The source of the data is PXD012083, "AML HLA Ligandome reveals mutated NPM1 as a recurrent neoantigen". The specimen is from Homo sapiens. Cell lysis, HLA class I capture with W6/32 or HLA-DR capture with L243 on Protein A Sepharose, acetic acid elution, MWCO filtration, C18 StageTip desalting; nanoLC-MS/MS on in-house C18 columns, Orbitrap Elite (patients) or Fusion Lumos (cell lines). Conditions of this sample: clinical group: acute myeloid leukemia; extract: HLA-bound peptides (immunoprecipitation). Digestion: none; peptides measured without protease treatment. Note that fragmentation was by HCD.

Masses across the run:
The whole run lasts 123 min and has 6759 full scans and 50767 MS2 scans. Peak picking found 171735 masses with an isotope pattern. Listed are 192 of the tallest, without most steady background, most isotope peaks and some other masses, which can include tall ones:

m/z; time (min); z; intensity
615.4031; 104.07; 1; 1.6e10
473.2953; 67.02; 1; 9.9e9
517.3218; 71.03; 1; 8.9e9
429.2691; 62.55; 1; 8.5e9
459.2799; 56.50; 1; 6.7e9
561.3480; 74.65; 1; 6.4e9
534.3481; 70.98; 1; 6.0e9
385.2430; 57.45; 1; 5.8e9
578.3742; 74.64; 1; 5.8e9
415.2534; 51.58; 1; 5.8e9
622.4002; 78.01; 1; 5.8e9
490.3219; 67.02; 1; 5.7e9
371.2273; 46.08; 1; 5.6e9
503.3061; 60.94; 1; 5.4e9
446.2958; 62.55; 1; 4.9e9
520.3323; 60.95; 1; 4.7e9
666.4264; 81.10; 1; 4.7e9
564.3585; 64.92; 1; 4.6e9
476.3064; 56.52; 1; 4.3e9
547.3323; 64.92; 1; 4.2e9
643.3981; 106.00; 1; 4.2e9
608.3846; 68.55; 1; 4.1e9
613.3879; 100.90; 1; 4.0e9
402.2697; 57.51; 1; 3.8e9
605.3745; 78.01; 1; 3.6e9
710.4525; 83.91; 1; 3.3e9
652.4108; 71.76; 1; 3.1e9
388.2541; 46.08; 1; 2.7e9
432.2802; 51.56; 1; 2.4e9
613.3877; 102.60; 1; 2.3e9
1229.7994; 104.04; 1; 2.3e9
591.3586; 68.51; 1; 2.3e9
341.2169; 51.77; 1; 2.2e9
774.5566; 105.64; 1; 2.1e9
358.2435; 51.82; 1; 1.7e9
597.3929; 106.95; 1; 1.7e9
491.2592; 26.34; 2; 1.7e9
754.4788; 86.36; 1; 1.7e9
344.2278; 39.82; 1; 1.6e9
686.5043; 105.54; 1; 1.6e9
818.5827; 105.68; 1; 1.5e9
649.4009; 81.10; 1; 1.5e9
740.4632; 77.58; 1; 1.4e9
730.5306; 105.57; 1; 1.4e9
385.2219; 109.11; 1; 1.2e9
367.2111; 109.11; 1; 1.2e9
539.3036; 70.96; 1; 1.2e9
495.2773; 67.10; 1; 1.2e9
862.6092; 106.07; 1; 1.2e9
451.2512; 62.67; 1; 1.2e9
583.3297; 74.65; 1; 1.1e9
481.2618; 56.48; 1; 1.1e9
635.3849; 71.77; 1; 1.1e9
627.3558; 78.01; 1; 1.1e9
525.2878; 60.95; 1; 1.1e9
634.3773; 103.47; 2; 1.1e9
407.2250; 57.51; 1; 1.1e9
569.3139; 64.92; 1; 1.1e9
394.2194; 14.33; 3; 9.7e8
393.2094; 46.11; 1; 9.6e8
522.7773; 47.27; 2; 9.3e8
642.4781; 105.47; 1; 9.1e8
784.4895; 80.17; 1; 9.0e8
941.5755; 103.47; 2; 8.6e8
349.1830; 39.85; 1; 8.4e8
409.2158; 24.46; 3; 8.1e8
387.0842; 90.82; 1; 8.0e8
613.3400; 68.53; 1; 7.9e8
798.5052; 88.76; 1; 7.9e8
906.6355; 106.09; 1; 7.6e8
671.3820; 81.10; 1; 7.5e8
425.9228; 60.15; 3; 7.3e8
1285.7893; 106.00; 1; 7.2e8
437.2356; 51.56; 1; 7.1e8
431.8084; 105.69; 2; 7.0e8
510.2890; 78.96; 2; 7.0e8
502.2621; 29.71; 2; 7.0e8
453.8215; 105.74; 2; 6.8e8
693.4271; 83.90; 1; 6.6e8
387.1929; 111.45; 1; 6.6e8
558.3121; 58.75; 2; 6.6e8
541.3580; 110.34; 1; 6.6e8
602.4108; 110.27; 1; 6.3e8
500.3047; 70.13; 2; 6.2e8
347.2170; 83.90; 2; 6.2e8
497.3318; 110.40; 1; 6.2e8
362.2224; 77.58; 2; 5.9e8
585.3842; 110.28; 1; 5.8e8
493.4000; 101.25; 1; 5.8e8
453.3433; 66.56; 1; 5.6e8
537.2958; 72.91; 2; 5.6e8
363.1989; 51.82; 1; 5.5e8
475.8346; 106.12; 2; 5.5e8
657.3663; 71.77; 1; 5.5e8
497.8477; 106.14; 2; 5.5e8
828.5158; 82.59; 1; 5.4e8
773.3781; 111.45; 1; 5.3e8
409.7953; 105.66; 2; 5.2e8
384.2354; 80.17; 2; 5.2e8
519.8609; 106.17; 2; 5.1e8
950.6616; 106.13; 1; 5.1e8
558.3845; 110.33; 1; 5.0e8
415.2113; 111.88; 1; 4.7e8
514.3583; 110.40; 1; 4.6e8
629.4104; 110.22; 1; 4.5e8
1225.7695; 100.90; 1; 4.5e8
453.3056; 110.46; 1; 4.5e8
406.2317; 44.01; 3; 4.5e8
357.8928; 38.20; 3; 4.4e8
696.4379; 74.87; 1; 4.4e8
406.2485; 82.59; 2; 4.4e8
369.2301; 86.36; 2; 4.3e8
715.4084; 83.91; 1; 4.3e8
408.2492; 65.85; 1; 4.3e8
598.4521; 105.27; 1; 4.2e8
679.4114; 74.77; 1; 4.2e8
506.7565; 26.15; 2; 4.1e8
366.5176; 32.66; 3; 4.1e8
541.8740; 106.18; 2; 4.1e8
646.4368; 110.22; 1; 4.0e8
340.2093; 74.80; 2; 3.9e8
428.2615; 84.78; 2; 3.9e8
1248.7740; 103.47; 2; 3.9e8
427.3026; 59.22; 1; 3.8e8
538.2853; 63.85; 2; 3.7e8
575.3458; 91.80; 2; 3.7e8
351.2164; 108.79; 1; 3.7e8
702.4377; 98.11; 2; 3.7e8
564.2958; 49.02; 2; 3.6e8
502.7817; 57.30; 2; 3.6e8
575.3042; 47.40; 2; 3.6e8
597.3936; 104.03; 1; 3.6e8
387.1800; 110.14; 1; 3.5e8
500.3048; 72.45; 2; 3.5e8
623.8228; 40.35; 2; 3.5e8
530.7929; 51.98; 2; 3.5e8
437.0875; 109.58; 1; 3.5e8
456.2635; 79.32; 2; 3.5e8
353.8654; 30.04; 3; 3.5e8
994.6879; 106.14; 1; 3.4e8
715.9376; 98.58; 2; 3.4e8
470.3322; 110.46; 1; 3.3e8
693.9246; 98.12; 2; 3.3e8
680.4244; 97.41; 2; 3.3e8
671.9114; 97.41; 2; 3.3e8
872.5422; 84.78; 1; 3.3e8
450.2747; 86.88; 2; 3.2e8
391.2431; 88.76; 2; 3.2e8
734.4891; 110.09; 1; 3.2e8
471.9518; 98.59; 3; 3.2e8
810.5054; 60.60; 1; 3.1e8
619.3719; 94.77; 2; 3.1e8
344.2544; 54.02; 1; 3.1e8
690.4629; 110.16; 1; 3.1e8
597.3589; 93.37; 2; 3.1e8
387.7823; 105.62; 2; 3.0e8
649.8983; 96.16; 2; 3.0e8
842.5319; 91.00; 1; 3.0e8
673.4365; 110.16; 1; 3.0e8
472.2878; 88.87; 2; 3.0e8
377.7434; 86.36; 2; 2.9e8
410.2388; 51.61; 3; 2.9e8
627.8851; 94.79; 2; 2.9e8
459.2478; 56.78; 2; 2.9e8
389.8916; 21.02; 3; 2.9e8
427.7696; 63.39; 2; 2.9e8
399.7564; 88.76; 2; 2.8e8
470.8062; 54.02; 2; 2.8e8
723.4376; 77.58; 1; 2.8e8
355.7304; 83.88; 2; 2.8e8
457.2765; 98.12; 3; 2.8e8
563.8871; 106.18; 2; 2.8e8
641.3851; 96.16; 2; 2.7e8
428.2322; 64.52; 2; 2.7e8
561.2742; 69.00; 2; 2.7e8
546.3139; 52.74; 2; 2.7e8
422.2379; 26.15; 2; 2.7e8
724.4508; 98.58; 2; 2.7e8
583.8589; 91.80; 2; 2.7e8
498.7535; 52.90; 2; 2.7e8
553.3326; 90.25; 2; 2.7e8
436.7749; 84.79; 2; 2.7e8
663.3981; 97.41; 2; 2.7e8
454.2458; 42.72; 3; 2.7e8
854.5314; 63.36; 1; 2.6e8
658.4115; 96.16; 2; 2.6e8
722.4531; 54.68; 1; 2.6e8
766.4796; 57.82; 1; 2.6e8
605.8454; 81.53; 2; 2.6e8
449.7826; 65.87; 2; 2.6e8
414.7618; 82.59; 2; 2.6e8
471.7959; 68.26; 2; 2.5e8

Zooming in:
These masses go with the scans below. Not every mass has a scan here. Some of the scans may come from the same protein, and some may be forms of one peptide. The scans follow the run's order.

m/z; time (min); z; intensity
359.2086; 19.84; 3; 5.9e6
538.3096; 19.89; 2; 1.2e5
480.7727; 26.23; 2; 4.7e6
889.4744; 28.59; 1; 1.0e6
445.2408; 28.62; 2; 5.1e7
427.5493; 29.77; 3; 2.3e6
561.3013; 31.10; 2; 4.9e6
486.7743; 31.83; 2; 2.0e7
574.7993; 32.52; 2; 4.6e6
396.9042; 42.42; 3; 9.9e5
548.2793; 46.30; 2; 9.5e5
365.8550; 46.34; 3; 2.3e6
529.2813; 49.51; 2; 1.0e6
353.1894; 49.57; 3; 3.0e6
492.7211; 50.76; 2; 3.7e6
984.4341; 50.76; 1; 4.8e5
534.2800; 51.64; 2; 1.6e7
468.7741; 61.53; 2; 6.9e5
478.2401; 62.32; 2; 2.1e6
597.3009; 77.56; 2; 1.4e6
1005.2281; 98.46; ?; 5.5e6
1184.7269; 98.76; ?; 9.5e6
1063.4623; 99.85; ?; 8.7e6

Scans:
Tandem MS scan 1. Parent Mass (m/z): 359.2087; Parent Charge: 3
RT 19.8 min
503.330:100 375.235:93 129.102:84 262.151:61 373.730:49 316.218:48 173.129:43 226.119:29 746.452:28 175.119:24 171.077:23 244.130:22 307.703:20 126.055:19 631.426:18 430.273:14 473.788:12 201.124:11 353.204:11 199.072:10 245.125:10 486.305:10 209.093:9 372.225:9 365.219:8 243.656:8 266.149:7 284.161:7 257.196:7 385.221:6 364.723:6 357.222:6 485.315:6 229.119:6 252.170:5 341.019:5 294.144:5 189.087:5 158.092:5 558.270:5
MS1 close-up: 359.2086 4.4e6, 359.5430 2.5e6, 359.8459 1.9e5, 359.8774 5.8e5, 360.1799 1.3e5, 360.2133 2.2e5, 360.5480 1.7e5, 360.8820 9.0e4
Best hit: ESIDKKISR [confident, 99%]
Protein: Charged multivesicular body protein 5 (CHMP5, Q9NZZ3)
Matched peaks:
503.330:100(y4) 375.235:93(y3) 129.102:84(?) 262.151:61(y2) 373.730:49(y6++) 316.218:48(y5++) 173.129:43(int. SI-CO) 226.119:29(?) 746.452:28(y6) 175.119:24(y1) 171.077:23(?) 244.130:22(int. DK) 307.703:20(y5-NH3++) 126.055:19(?) 631.426:18(y5) 430.273:14(y7++) 473.788:12(y8++) 201.124:11(int. SI) 353.204:11(precursor-H2O+++) 199.072:10(b2-H2O) 245.125:10(y2-NH3) 486.305:10(y4-NH3) 209.093:9(?) 372.225:9(int. DKK) 365.219:8(y6-NH3++) 243.656:8(y4-NH3++) 266.149:7(?) 284.161:7(?) 257.196:7(int. KK) 385.221:6(?) 364.723:6(y6-H2O++) 357.222:6(y3-H2O) 485.315:6(y4-H2O) 229.119:6(int. ID) 252.170:5(y4++) 341.019:5(?) 294.144:5(?) 189.087:5(a2) 158.092:5(y1-NH3) 558.270:5(?)

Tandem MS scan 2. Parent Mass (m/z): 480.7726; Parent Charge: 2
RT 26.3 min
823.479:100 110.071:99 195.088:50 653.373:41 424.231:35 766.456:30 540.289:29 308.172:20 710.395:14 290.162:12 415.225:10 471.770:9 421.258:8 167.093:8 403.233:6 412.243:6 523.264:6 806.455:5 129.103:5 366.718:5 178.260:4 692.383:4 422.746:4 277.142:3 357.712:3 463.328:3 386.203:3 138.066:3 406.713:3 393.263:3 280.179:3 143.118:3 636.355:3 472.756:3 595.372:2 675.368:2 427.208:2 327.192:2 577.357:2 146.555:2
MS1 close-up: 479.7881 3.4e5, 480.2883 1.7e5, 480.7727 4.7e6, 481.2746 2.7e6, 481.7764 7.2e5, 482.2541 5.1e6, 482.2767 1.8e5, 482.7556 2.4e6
Best hit: HGIIHRDL [likely, 65%] or HGILHRDL [unlikely, 35%]
Protein: Serine/threonine-protein kinase greatwall (MASTL, Q96GX5) (or a close relative)
Matched peaks under the best match:
823.479:100(y7) 110.071:99(imm(H)) 195.088:50(b2) 653.373:41(y5) 424.231:35(?) 766.456:30(y6) 540.289:29(y4) 308.172:20(b3) 710.395:14(?) 290.162:12(b3-H2O) 415.225:10(b7++) 471.770:9(precursor-H2O++) 421.258:8(b4) 167.093:8(a2) 403.233:6(y3) 412.243:6(y7++) 523.264:6(y4-NH3) 806.455:5(y7-NH3) 129.103:5(?) 366.718:5(?) 178.260:4(?) 692.383:4(?) 422.746:4(?) 277.142:3(?) 357.712:3(b6++) 463.328:3(?) 386.203:3(y3-NH3) 138.066:3(?) 406.713:3(b7-NH3++) 393.263:3(a4) 280.179:3(a3) 143.118:3(?) 636.355:3(?) 472.756:3(?) 595.372:2(?) 675.368:2(?) 427.208:2(?) 327.192:2(y5++) 577.357:2(?) 146.555:2(?)

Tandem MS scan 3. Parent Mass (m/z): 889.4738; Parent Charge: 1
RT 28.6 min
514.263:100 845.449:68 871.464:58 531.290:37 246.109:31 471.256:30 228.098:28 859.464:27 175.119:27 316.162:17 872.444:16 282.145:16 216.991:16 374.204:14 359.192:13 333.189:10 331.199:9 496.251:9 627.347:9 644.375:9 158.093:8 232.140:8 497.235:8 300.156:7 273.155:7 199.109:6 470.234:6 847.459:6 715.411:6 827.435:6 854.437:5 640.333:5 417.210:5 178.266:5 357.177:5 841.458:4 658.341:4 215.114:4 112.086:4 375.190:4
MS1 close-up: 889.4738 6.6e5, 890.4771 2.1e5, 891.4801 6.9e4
Best hit: SSALPTTGR [confident, 99%]
Protein: Serine/threonine-protein kinase greatwall (MASTL, Q96GX5)
Matched peaks:
514.263:100(y5-NH3) 845.449:68(?) 871.464:58(precursor-H2O) 531.290:37(y5) 246.109:31(b3) 471.256:30(?) 228.098:28(?) 859.464:27(?) 175.119:27(y1) 316.162:17(?) 872.444:16(precursor-NH3) 282.145:16(int. PTT-H2O) 216.991:16(?) 374.204:14(?) 359.192:13(b4) 333.189:10(y3) 331.199:9(a4) 496.251:9(?) 627.347:9(y6-NH3) 644.375:9(y6) 158.093:8(?) 232.140:8(y2) 497.235:8(?) 300.156:7(int. PTT) 273.155:7(?) 199.109:6(int. PT) 470.234:6(?) 847.459:6(?) 715.411:6(y7) 827.435:6(?) 854.437:5(?) 640.333:5(b7-H2O) 417.210:5(y4-NH3) 178.266:5(?) 357.177:5(int. PTTG) 841.458:4(?) 658.341:4(b7) 215.114:4(?) 112.086:4(imm(R-NH3)) 375.190:4(?)

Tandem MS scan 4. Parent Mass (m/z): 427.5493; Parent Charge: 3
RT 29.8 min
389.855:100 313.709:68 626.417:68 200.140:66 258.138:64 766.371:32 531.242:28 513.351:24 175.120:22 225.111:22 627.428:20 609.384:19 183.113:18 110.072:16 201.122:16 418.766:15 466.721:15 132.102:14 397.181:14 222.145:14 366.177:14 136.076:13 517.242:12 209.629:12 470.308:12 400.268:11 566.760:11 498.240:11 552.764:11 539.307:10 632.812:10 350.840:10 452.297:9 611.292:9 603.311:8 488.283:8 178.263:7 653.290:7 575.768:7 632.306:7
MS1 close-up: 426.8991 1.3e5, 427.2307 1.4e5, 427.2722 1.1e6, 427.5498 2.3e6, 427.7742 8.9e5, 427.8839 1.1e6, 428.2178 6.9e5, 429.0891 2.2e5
Best hit: RRSDYDREAL [probable, 90%]
Protein: Reticulocalbin-2 (RCN2, Q14257)
Matched peaks:
389.855:100(?) 313.709:68(?) 626.417:68(?) 200.140:66(?) 258.138:64(b4++) 766.371:32(y6) 531.242:28(b8-NH3++) 513.351:24(?) 175.120:22(?) 225.111:22(?) 627.428:20(?) 609.384:19(?) 183.113:18(?) 110.072:16(?) 201.122:16(?) 418.766:15(?) 466.721:15(b7-NH3++) 132.102:14(y1) 397.181:14(b6++) 222.145:14(?) 366.177:14(?) 136.076:13(imm(Y)) 517.242:12(?) 209.629:12(?) 470.308:12(?) 400.268:11(?) 566.760:11(b9-NH3++) 498.240:11(b4-NH3) 552.764:11(?) 539.307:10(?) 632.812:10(?) 350.840:10(?) 452.297:9(?) 611.292:9(?) 603.311:8(y5) 488.283:8(y4) 178.263:7(?) 653.290:7(?) 575.768:7(?) 632.306:7(?)

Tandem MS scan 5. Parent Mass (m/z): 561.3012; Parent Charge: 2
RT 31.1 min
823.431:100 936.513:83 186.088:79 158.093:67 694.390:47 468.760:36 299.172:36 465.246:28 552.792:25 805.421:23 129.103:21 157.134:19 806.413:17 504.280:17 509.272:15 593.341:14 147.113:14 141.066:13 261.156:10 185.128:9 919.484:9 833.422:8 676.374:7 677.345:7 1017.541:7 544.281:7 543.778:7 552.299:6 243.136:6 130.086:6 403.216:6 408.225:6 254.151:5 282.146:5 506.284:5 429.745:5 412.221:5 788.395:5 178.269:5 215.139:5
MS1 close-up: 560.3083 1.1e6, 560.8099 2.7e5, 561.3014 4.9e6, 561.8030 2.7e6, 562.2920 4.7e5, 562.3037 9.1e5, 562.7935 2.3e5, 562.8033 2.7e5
Best hit: NAIETKGFNK [confident, 99%]
Protein: Serine/threonine-protein kinase greatwall (MASTL, Q96GX5)
Matched peaks:
823.431:100(y7) 936.513:83(y8) 186.088:79(b2) 158.093:67(a2) 694.390:47(y6) 468.760:36(y8++) 299.172:36(b3) 465.246:28(y4) 552.792:25(precursor-NH3++) 805.421:23(y7-H2O) 129.103:21(y1-H2O) 157.134:19(int. AI-CO) 806.413:17(y7-NH3) 504.280:17(y9++) 509.272:15(?) 593.341:14(y5) 147.113:14(y1) 141.066:13(?) 261.156:10(y2) 185.128:9(int. AI) 919.484:9(y8-NH3) 833.422:8(?) 676.374:7(y6-H2O) 677.345:7(?) 1017.541:7(?) 544.281:7(?) 543.778:7(?) 552.299:6(precursor-H2O++) 243.136:6(int. IE) 130.086:6(y1-NH3) 403.216:6(y7-H2O++) 408.225:6(y3) 254.151:5(?) 282.146:5(b3-NH3) 506.284:5(?) 429.745:5(?) 412.221:5(y7++) 788.395:5(?) 178.269:5(?) 215.139:5(int. IE-CO)

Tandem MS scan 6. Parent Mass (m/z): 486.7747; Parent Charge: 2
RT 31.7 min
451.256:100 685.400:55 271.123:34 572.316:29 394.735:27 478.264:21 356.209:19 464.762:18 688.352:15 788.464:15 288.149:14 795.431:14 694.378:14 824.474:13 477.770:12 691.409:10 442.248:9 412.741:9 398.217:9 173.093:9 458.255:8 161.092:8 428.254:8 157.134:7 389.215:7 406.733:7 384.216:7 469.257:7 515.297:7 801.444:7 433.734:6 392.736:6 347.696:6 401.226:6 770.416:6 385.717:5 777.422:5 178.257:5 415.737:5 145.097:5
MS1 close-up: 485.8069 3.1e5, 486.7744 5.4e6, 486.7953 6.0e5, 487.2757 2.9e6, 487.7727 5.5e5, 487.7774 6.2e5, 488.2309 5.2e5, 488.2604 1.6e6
Best hit: MRLGPRTAA [confident, 99%]
Protein: Reticulocalbin-2 (RCN2, Q14257)
Matched peaks:
451.256:100(?) 685.400:55(y7) 271.123:34(b2-NH3) 572.316:29(y6) 394.735:27(?) 478.264:21(precursor-NH3++) 356.209:19(b6++) 464.762:18(?) 688.352:15(?) 788.464:15(?) 288.149:14(b2) 795.431:14(b7-NH3) 694.378:14(b6-NH3) 824.474:13(y8-NH3) 477.770:12(precursor-H2O++) 691.409:10(?) 442.248:9(b8++) 412.741:9(y8-NH3++) 398.217:9(b7-NH3++) 173.093:9(int. TA) 458.255:8(b4) 161.092:8(y2) 428.254:8(?) 157.134:7(?) 389.215:7(?) 406.733:7(b7++) 384.216:7(?) 469.257:7(?) 515.297:7(y5) 801.444:7(?) 433.734:6(b8-NH3++) 392.736:6(?) 347.696:6(b6-NH3++) 401.226:6(?) 770.416:6(?) 385.717:5(?) 777.422:5(?) 178.257:5(?) 415.737:5(?) 145.097:5(int. TA-CO)

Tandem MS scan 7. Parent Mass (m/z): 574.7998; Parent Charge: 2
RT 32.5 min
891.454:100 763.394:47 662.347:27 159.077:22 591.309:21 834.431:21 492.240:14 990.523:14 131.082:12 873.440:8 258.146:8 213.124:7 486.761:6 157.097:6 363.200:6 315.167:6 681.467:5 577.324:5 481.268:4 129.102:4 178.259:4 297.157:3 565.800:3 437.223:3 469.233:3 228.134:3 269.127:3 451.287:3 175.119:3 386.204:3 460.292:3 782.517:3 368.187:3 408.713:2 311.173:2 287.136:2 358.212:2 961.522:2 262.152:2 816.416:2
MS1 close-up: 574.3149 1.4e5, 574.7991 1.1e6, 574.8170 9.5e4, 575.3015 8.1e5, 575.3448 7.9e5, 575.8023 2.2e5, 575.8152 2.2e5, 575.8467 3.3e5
Best hit: SAVGATAVETSR [confident, 99%]
Protein: Ankyrin repeat domain-containing protein SOWAHD (SOWAHD, A6NJG2)
Matched peaks:
891.454:100(y9) 763.394:47(y7) 662.347:27(y6) 159.077:22(b2) 591.309:21(y5) 834.431:21(y8) 492.240:14(y4) 990.523:14(y10) 131.082:12(a2) 873.440:8(y9-H2O) 258.146:8(b3) 213.124:7(?) 486.761:6(y10-H2O++) 157.097:6(int. VG) 363.200:6(y3) 315.167:6(b4) 681.467:5(?) 577.324:5(?) 481.268:4(?) 129.102:4(int. VG-CO) 178.259:4(?) 297.157:3(b4-H2O) 565.800:3(precursor-H2O++) 437.223:3(y9-H2O++) 469.233:3(?) 228.134:3(int. AVG) 269.127:3(?) 451.287:3(?) 175.119:3(y1) 386.204:3(b5) 460.292:3(?) 782.517:3(?) 368.187:3(?) 408.713:2(y8-H2O++) 311.173:2(?) 287.136:2(?) 358.212:2(a5) 961.522:2(?) 262.152:2(y2) 816.416:2(y8-H2O)

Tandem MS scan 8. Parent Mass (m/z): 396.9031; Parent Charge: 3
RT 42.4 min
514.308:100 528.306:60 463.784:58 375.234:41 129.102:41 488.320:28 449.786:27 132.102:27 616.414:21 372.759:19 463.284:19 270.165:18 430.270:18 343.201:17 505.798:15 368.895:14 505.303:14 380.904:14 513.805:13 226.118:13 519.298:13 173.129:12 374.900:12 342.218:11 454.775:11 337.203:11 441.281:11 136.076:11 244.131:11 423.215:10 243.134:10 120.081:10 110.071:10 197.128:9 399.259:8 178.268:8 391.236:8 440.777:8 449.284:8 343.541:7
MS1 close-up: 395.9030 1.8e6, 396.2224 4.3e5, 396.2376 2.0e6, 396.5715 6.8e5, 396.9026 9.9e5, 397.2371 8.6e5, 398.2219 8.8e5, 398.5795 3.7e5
Against scan 1, this peptide measures about 113.08 Da heavier. Shifted by that mass, divided by the ion's charge: scan 1's y2 to 375.23 (y3 here), y3 to 488.32 (y4 here), y4 to 616.41 (y5 here), y5++ to 372.76 (y6++ here), y6++ to 430.27 (y7++ here).
Best hit: ESIDKKISRL [confident, 99%]
Protein: Charged multivesicular body protein 5 (CHMP5, Q9NZZ3)
Matched peaks:
514.308:100(?) 528.306:60(?) 463.784:58(?) 375.234:41(y3) 129.102:41(?) 488.320:28(y4) 449.786:27(?) 132.102:27(y1) 616.414:21(y5) 372.759:19(y6++) 463.284:19(?) 270.165:18(?) 430.270:18(y7++) 343.201:17(?) 505.798:15(?) 368.895:14(?) 505.303:14(?) 380.904:14(?) 513.805:13(?) 226.118:13(?) 519.298:13(?) 173.129:12(?) 374.900:12(?) 342.218:11(?) 454.775:11(?) 337.203:11(?) 441.281:11(?) 136.076:11(?) 244.131:11(?) 423.215:10(?) 243.134:10(?) 120.081:10(?) 110.071:10(?) 197.128:9(?) 399.259:8(?) 178.268:8(?) 391.236:8(?) 440.777:8(?) 449.284:8(?) 343.541:7(?)

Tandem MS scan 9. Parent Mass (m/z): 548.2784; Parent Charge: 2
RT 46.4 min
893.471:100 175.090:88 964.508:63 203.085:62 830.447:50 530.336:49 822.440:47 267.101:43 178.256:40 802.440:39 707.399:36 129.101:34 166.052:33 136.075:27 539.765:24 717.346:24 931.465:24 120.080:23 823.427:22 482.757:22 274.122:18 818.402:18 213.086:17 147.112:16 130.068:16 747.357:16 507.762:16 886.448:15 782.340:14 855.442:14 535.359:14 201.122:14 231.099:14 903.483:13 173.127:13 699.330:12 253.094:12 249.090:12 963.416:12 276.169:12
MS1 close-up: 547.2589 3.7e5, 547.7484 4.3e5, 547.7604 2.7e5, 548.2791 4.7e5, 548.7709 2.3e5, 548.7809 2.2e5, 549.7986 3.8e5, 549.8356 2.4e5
Best hit: MAADGDFKIK [confident, 99%]
Protein: Galectin-1 (LGALS1, P09382)
Matched peaks:
893.471:100(y8) 175.090:88(a2) 964.508:63(y9) 203.085:62(b2) 830.447:50(?) 530.336:49(?) 822.440:47(y7) 267.101:43(?) 178.256:40(?) 802.440:39(?) 707.399:36(y6) 129.101:34(y1-H2O) 166.052:33(?) 136.075:27(?) 539.765:24(precursor-NH3++) 717.346:24(?) 931.465:24(?) 120.080:23(imm(F)) 823.427:22(?) 482.757:22(y9++) 274.122:18(b3) 818.402:18(?) 213.086:17(?) 147.112:16(y1) 130.068:16(?) 747.357:16(?) 507.762:16(?) 886.448:15(?) 782.340:14(?) 855.442:14(?) 535.359:14(y4) 201.122:14(?) 231.099:14(?) 903.483:13(?) 173.127:13(?) 699.330:12(?) 253.094:12(?) 249.090:12(?) 963.416:12(?) 276.169:12(int. FK)

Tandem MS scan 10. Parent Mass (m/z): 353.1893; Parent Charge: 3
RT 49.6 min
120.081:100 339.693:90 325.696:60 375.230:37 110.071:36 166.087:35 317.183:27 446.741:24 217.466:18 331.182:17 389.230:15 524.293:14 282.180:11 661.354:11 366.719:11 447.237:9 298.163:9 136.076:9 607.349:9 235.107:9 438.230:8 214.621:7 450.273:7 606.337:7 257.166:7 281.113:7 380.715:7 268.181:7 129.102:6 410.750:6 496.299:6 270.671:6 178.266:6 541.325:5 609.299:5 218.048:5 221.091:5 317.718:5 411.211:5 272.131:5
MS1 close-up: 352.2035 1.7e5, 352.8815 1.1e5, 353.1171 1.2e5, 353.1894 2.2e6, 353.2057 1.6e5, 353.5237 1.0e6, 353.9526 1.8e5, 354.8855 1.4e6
Best hit: DRRIHVDF [confident, 99%]
Protein: Peptidyl-prolyl cis-trans isomerase-like 4 (PPIL4, Q8WUA2)
Matched peaks:
120.081:100(imm(F)) 339.693:90(b5++) 325.696:60(?) 375.230:37(?) 110.071:36(imm(H)) 166.087:35(y1) 317.183:27(?) 446.741:24(b7++) 217.466:18(?) 331.182:17(b5-NH3++) 389.230:15(b6++) 524.293:14(b4-NH3) 282.180:11(?) 661.354:11(b5-NH3) 366.719:11(?) 447.237:9(?) 298.163:9(?) 136.076:9(?) 607.349:9(?) 235.107:9(?) 438.230:8(b7-NH3++) 214.621:7(b3++) 450.273:7(?) 606.337:7(?) 257.166:7(?) 281.113:7(y2) 380.715:7(b6-NH3++) 268.181:7(?) 129.102:6(?) 410.750:6(?) 496.299:6(?) 270.671:6(?) 178.266:6(?) 541.325:5(b4) 609.299:5(?) 218.048:5(?) 221.091:5(?) 317.718:5(?) 411.211:5(b3-NH3) 272.131:5(b2)

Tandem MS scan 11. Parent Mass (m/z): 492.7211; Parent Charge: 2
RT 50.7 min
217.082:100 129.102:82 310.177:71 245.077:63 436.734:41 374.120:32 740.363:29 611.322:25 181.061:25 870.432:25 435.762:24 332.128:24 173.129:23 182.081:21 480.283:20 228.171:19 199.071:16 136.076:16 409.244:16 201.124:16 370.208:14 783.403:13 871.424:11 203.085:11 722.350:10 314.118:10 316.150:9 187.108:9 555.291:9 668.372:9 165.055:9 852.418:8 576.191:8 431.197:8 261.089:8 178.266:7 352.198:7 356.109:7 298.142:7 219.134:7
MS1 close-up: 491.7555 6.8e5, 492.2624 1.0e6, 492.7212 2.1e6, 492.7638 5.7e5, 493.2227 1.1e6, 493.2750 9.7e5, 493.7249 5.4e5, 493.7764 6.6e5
Best hit: DEEMAVKY [confident, 99%]
Protein: Serine/threonine-protein kinase greatwall (MASTL, Q96GX5)
Matched peaks:
217.082:100(a2) 129.102:82(?) 310.177:71(y2) 245.077:63(b2) 436.734:41(?) 374.120:32(b3) 740.363:29(y6) 611.322:25(y5) 181.061:25(?) 870.432:25(?) 435.762:24(?) 332.128:24(int. EMA) 173.129:23(?) 182.081:21(y1) 480.283:20(y4) 228.171:19(int. VK) 199.071:16(?) 136.076:16(imm(Y)) 409.244:16(y3) 201.124:16(?) 370.208:14(?) 783.403:13(?) 871.424:11(?) 203.085:11(int. MA) 722.350:10(y6-H2O) 314.118:10(int. EMA-H2O) 316.150:9(?) 187.108:9(?) 555.291:9(?) 668.372:9(?) 165.055:9(?) 852.418:8(?) 576.191:8(b5) 431.197:8(int. EMAV) 261.089:8(int. EM) 178.266:7(?) 352.198:7(?) 356.109:7(b3-H2O) 298.142:7(?) 219.134:7(?)
Probable second peptide in the scan: ISDLGQHTL, charge 2, m/z 492.26; its peaks: 201.12 (b2) | 316.15 (b3) | 370.21 (y3) | 555.29 (y5) | 668.37 (y6) | 783.40 (y7) | 852.42 (b8) | 870.43 (y8)

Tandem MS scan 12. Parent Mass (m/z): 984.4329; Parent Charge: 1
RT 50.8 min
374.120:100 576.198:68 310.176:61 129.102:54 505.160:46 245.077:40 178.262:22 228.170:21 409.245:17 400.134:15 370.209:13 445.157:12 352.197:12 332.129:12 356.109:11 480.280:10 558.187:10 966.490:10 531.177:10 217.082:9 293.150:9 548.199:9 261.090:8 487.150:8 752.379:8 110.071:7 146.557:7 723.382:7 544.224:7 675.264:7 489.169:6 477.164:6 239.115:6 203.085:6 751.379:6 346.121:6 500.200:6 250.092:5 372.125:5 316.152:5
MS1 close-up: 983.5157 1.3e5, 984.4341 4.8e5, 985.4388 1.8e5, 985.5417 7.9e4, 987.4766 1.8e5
The same neutral mass as scan 11, in a different charge state and at about the same time. Recurring here: scan 11's b2, b3, b5, y2, y3 and y4.
Best hit: DEEMAVKY [confident, 99%]
Protein: Serine/threonine-protein kinase greatwall (MASTL, Q96GX5)
Matched peaks:
374.120:100(b3) 576.198:68(b5) 310.176:61(y2) 129.102:54(?) 505.160:46(b4) 245.077:40(b2) 178.262:22(?) 228.170:21(int. VK) 409.245:17(y3) 400.134:15(?) 370.209:13(?) 445.157:12(?) 352.197:12(?) 332.129:12(int. EMA) 356.109:11(?) 480.280:10(y4) 558.187:10(b5-H2O) 966.490:10(?) 531.177:10(?) 217.082:9(a2) 293.150:9(?) 548.199:9(a5) 261.090:8(int. EM) 487.150:8(b4-H2O) 752.379:8(?) 110.071:7(?) 146.557:7(?) 723.382:7(?) 544.224:7(?) 675.264:7(b6) 489.169:6(?) 477.164:6(a4) 239.115:6(?) 203.085:6(int. MA) 751.379:6(?) 346.121:6(a3) 500.200:6(?) 250.092:5(?) 372.125:5(?) 316.152:5(?)

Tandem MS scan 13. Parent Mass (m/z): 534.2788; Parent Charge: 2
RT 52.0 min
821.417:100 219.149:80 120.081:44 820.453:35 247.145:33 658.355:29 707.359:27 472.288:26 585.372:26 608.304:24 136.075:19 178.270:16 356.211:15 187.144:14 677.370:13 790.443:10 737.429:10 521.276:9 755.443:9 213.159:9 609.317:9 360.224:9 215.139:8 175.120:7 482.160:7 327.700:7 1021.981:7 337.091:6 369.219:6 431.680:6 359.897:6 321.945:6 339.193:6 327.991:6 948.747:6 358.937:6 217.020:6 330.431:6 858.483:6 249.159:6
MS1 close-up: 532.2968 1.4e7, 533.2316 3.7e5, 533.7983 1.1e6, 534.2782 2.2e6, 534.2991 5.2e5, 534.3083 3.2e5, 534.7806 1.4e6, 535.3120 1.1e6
Best hit: not identified

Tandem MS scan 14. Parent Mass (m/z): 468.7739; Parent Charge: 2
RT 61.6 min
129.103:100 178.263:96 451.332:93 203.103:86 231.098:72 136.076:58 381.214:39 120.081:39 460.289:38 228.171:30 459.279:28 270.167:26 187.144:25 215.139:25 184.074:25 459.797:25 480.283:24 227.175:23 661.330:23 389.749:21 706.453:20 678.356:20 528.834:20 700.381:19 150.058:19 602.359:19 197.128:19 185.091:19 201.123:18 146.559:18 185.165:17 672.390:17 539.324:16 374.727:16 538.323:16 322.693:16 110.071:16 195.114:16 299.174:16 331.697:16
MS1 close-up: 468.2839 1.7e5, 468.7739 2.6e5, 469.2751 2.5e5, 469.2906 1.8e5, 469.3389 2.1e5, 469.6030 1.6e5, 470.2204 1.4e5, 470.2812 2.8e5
Best hit: ETLIVSKF [unlikely, 25%] or TELLVKAY [unlikely, 10%]
Protein: Methylosome protein WDR77 (WDR77, Q9BQA1), if the peptide is right
Matched peaks under the best match:
129.103:100(?) 178.263:96(?) 451.332:93(?) 203.103:86(a2) 231.098:72(b2) 136.076:58(?) 381.214:39(y3) 120.081:39(imm(F)) 460.289:38(?) 228.171:30(?) 459.279:28(?) 270.167:26(?) 187.144:25(?) 215.139:25(?) 184.074:25(?) 459.797:25(?) 480.283:24(y4) 227.175:23(?) 661.330:23(?) 389.749:21(?) 706.453:20(y6) 678.356:20(?) 528.834:20(?) 700.381:19(?) 150.058:19(?) 602.359:19(?) 197.128:19(?) 185.091:19(?) 201.123:18(?) 146.559:18(?) 185.165:17(?) 672.390:17(?) 539.324:16(?) 374.727:16(?) 538.323:16(b5-H2O) 322.693:16(?) 110.071:16(?) 195.114:16(?) 299.174:16(?) 331.697:16(?)

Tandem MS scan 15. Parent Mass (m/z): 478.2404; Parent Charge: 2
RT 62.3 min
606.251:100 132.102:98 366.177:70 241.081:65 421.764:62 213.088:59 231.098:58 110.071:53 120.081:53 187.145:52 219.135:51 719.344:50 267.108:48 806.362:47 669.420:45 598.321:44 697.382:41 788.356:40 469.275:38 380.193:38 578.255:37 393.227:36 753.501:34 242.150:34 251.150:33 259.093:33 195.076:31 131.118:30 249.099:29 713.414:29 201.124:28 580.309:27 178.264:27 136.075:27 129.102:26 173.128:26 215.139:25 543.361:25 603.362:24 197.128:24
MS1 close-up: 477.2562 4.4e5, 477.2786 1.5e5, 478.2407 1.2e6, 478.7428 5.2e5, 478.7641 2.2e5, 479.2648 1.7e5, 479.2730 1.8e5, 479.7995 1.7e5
Best hit: EEVEHLSL [confident, 98%]
Protein: S phase cyclin A-associated protein in the endoplasmic reticulum (SCAPER, Q9BY12)
Matched peaks:
606.251:100(b5-H2O) 132.102:98(y1) 366.177:70(int. VEH) 241.081:65(b2-H2O) 421.764:62(?) 213.088:59(?) 231.098:58(a2) 110.071:53(imm(H)) 120.081:53(?) 187.145:52(?) 219.135:51(y2) 719.344:50(b6-H2O) 267.108:48(int. EH) 806.362:47(b7-H2O) 669.420:45(?) 598.321:44(y5) 697.382:41(y6) 788.356:40(?) 469.275:38(y4) 380.193:38(int. EHL) 578.255:37(?) 393.227:36(?) 753.501:34(?) 242.150:34(?) 251.150:33(int. HL) 259.093:33(b2) 195.076:31(?) 131.118:30(?) 249.099:29(int. EH-H2O) 713.414:29(?) 201.124:28(y2-H2O) 580.309:27(y5-H2O) 178.264:27(?) 136.075:27(?) 129.102:26(?) 173.128:26(?) 215.139:25(?) 543.361:25(?) 603.362:24(?) 197.128:24(?)

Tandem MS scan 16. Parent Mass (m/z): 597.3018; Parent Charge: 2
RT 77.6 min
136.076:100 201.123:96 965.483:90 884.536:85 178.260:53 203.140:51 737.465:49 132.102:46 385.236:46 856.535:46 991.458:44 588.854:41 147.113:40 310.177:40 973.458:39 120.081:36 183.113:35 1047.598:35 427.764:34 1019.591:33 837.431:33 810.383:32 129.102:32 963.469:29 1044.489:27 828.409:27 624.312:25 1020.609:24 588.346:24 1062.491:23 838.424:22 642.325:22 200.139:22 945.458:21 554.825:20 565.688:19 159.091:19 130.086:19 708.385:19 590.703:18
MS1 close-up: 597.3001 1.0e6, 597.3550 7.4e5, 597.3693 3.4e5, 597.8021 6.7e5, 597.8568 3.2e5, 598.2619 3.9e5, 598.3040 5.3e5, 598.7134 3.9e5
Best hit: EVQERWYAL [confident, 99%]
Protein: Microspherule protein 1 (MCRS1, Q96EZ8)
Matched peaks:
136.076:100(imm(Y)) 201.123:96(a2) 965.483:90(y7) 884.536:85(?) 178.260:53(?) 203.140:51(y2) 737.465:49(?) 132.102:46(y1) 385.236:46(?) 856.535:46(?) 991.458:44(b7) 588.854:41(?) 147.113:40(?) 310.177:40(?) 973.458:39(b7-H2O) 120.081:36(?) 183.113:35(?) 1047.598:35(?) 427.764:34(?) 1019.591:33(?) 837.431:33(y6) 810.383:32(b6-H2O) 129.102:32(?) 963.469:29(a7) 1044.489:27(b8-H2O) 828.409:27(b6) 624.312:25(b5-H2O) 1020.609:24(?) 588.346:24(?) 1062.491:23(b8) 838.424:22(?) 642.325:22(b5) 200.139:22(?) 945.458:21(?) 554.825:20(?) 565.688:19(?) 159.091:19(imm(W)) 130.086:19(?) 708.385:19(y5) 590.703:18(?)

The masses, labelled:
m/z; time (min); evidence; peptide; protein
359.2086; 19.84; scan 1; ESIDKKISR; CHMP5
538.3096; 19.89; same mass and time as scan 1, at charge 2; ESIDKKISR; CHMP5
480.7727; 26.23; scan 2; HGIIHRDL (I or L uncertain); MASTL (or a close relative)
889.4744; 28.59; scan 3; SSALPTTGR; MASTL
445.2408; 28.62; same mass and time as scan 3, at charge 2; SSALPTTGR; MASTL
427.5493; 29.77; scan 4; RRSDYDREAL; RCN2
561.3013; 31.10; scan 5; NAIETKGFNK; MASTL
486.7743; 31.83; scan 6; MRLGPRTAA; RCN2
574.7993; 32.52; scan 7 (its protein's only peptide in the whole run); SAVGATAVETSR; SOWAHD (rests on one peptide)
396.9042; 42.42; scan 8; ESIDKKISRL; CHMP5
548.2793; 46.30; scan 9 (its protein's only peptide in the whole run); MAADGDFKIK; LGALS1 (rests on one peptide)
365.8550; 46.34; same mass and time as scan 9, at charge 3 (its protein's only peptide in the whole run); MAADGDFKIK; LGALS1 (rests on one peptide)
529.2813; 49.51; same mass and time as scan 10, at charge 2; DRRIHVDF; PPIL4
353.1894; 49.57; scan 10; DRRIHVDF; PPIL4
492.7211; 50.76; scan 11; DEEMAVKY; MASTL
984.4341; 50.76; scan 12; DEEMAVKY; MASTL
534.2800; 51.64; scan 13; not assigned; -
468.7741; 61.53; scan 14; ETLIVSKF (only a guess); WDR77, if the peptide is right
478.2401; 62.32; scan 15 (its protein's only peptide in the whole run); EEVEHLSL; SCAPER (rests on one peptide)
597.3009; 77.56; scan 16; EVQERWYAL; MCRS1
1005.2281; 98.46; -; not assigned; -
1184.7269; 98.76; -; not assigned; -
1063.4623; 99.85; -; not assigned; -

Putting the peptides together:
- Scans 1 and 8: 2 peptides of Charged multivesicular body protein 5 (CHMP5, Q9NZZ3). These scans cover residues 29-38 of its 219 residues.
- Scans 2, 3, 5, 11 and 12: 4 peptides of Serine/threonine-protein kinase greatwall (MASTL, Q96GX5). These scans cover residues 129-136, 150-157, 353-362 and 375-383 of its 879 residues. 1 of the peptides could also come from a close relative.
- Scans 4 and 6: 2 peptides of Reticulocalbin-2 (RCN2, Q14257). These scans cover residues 1-9 and 35-44 of its 317 residues.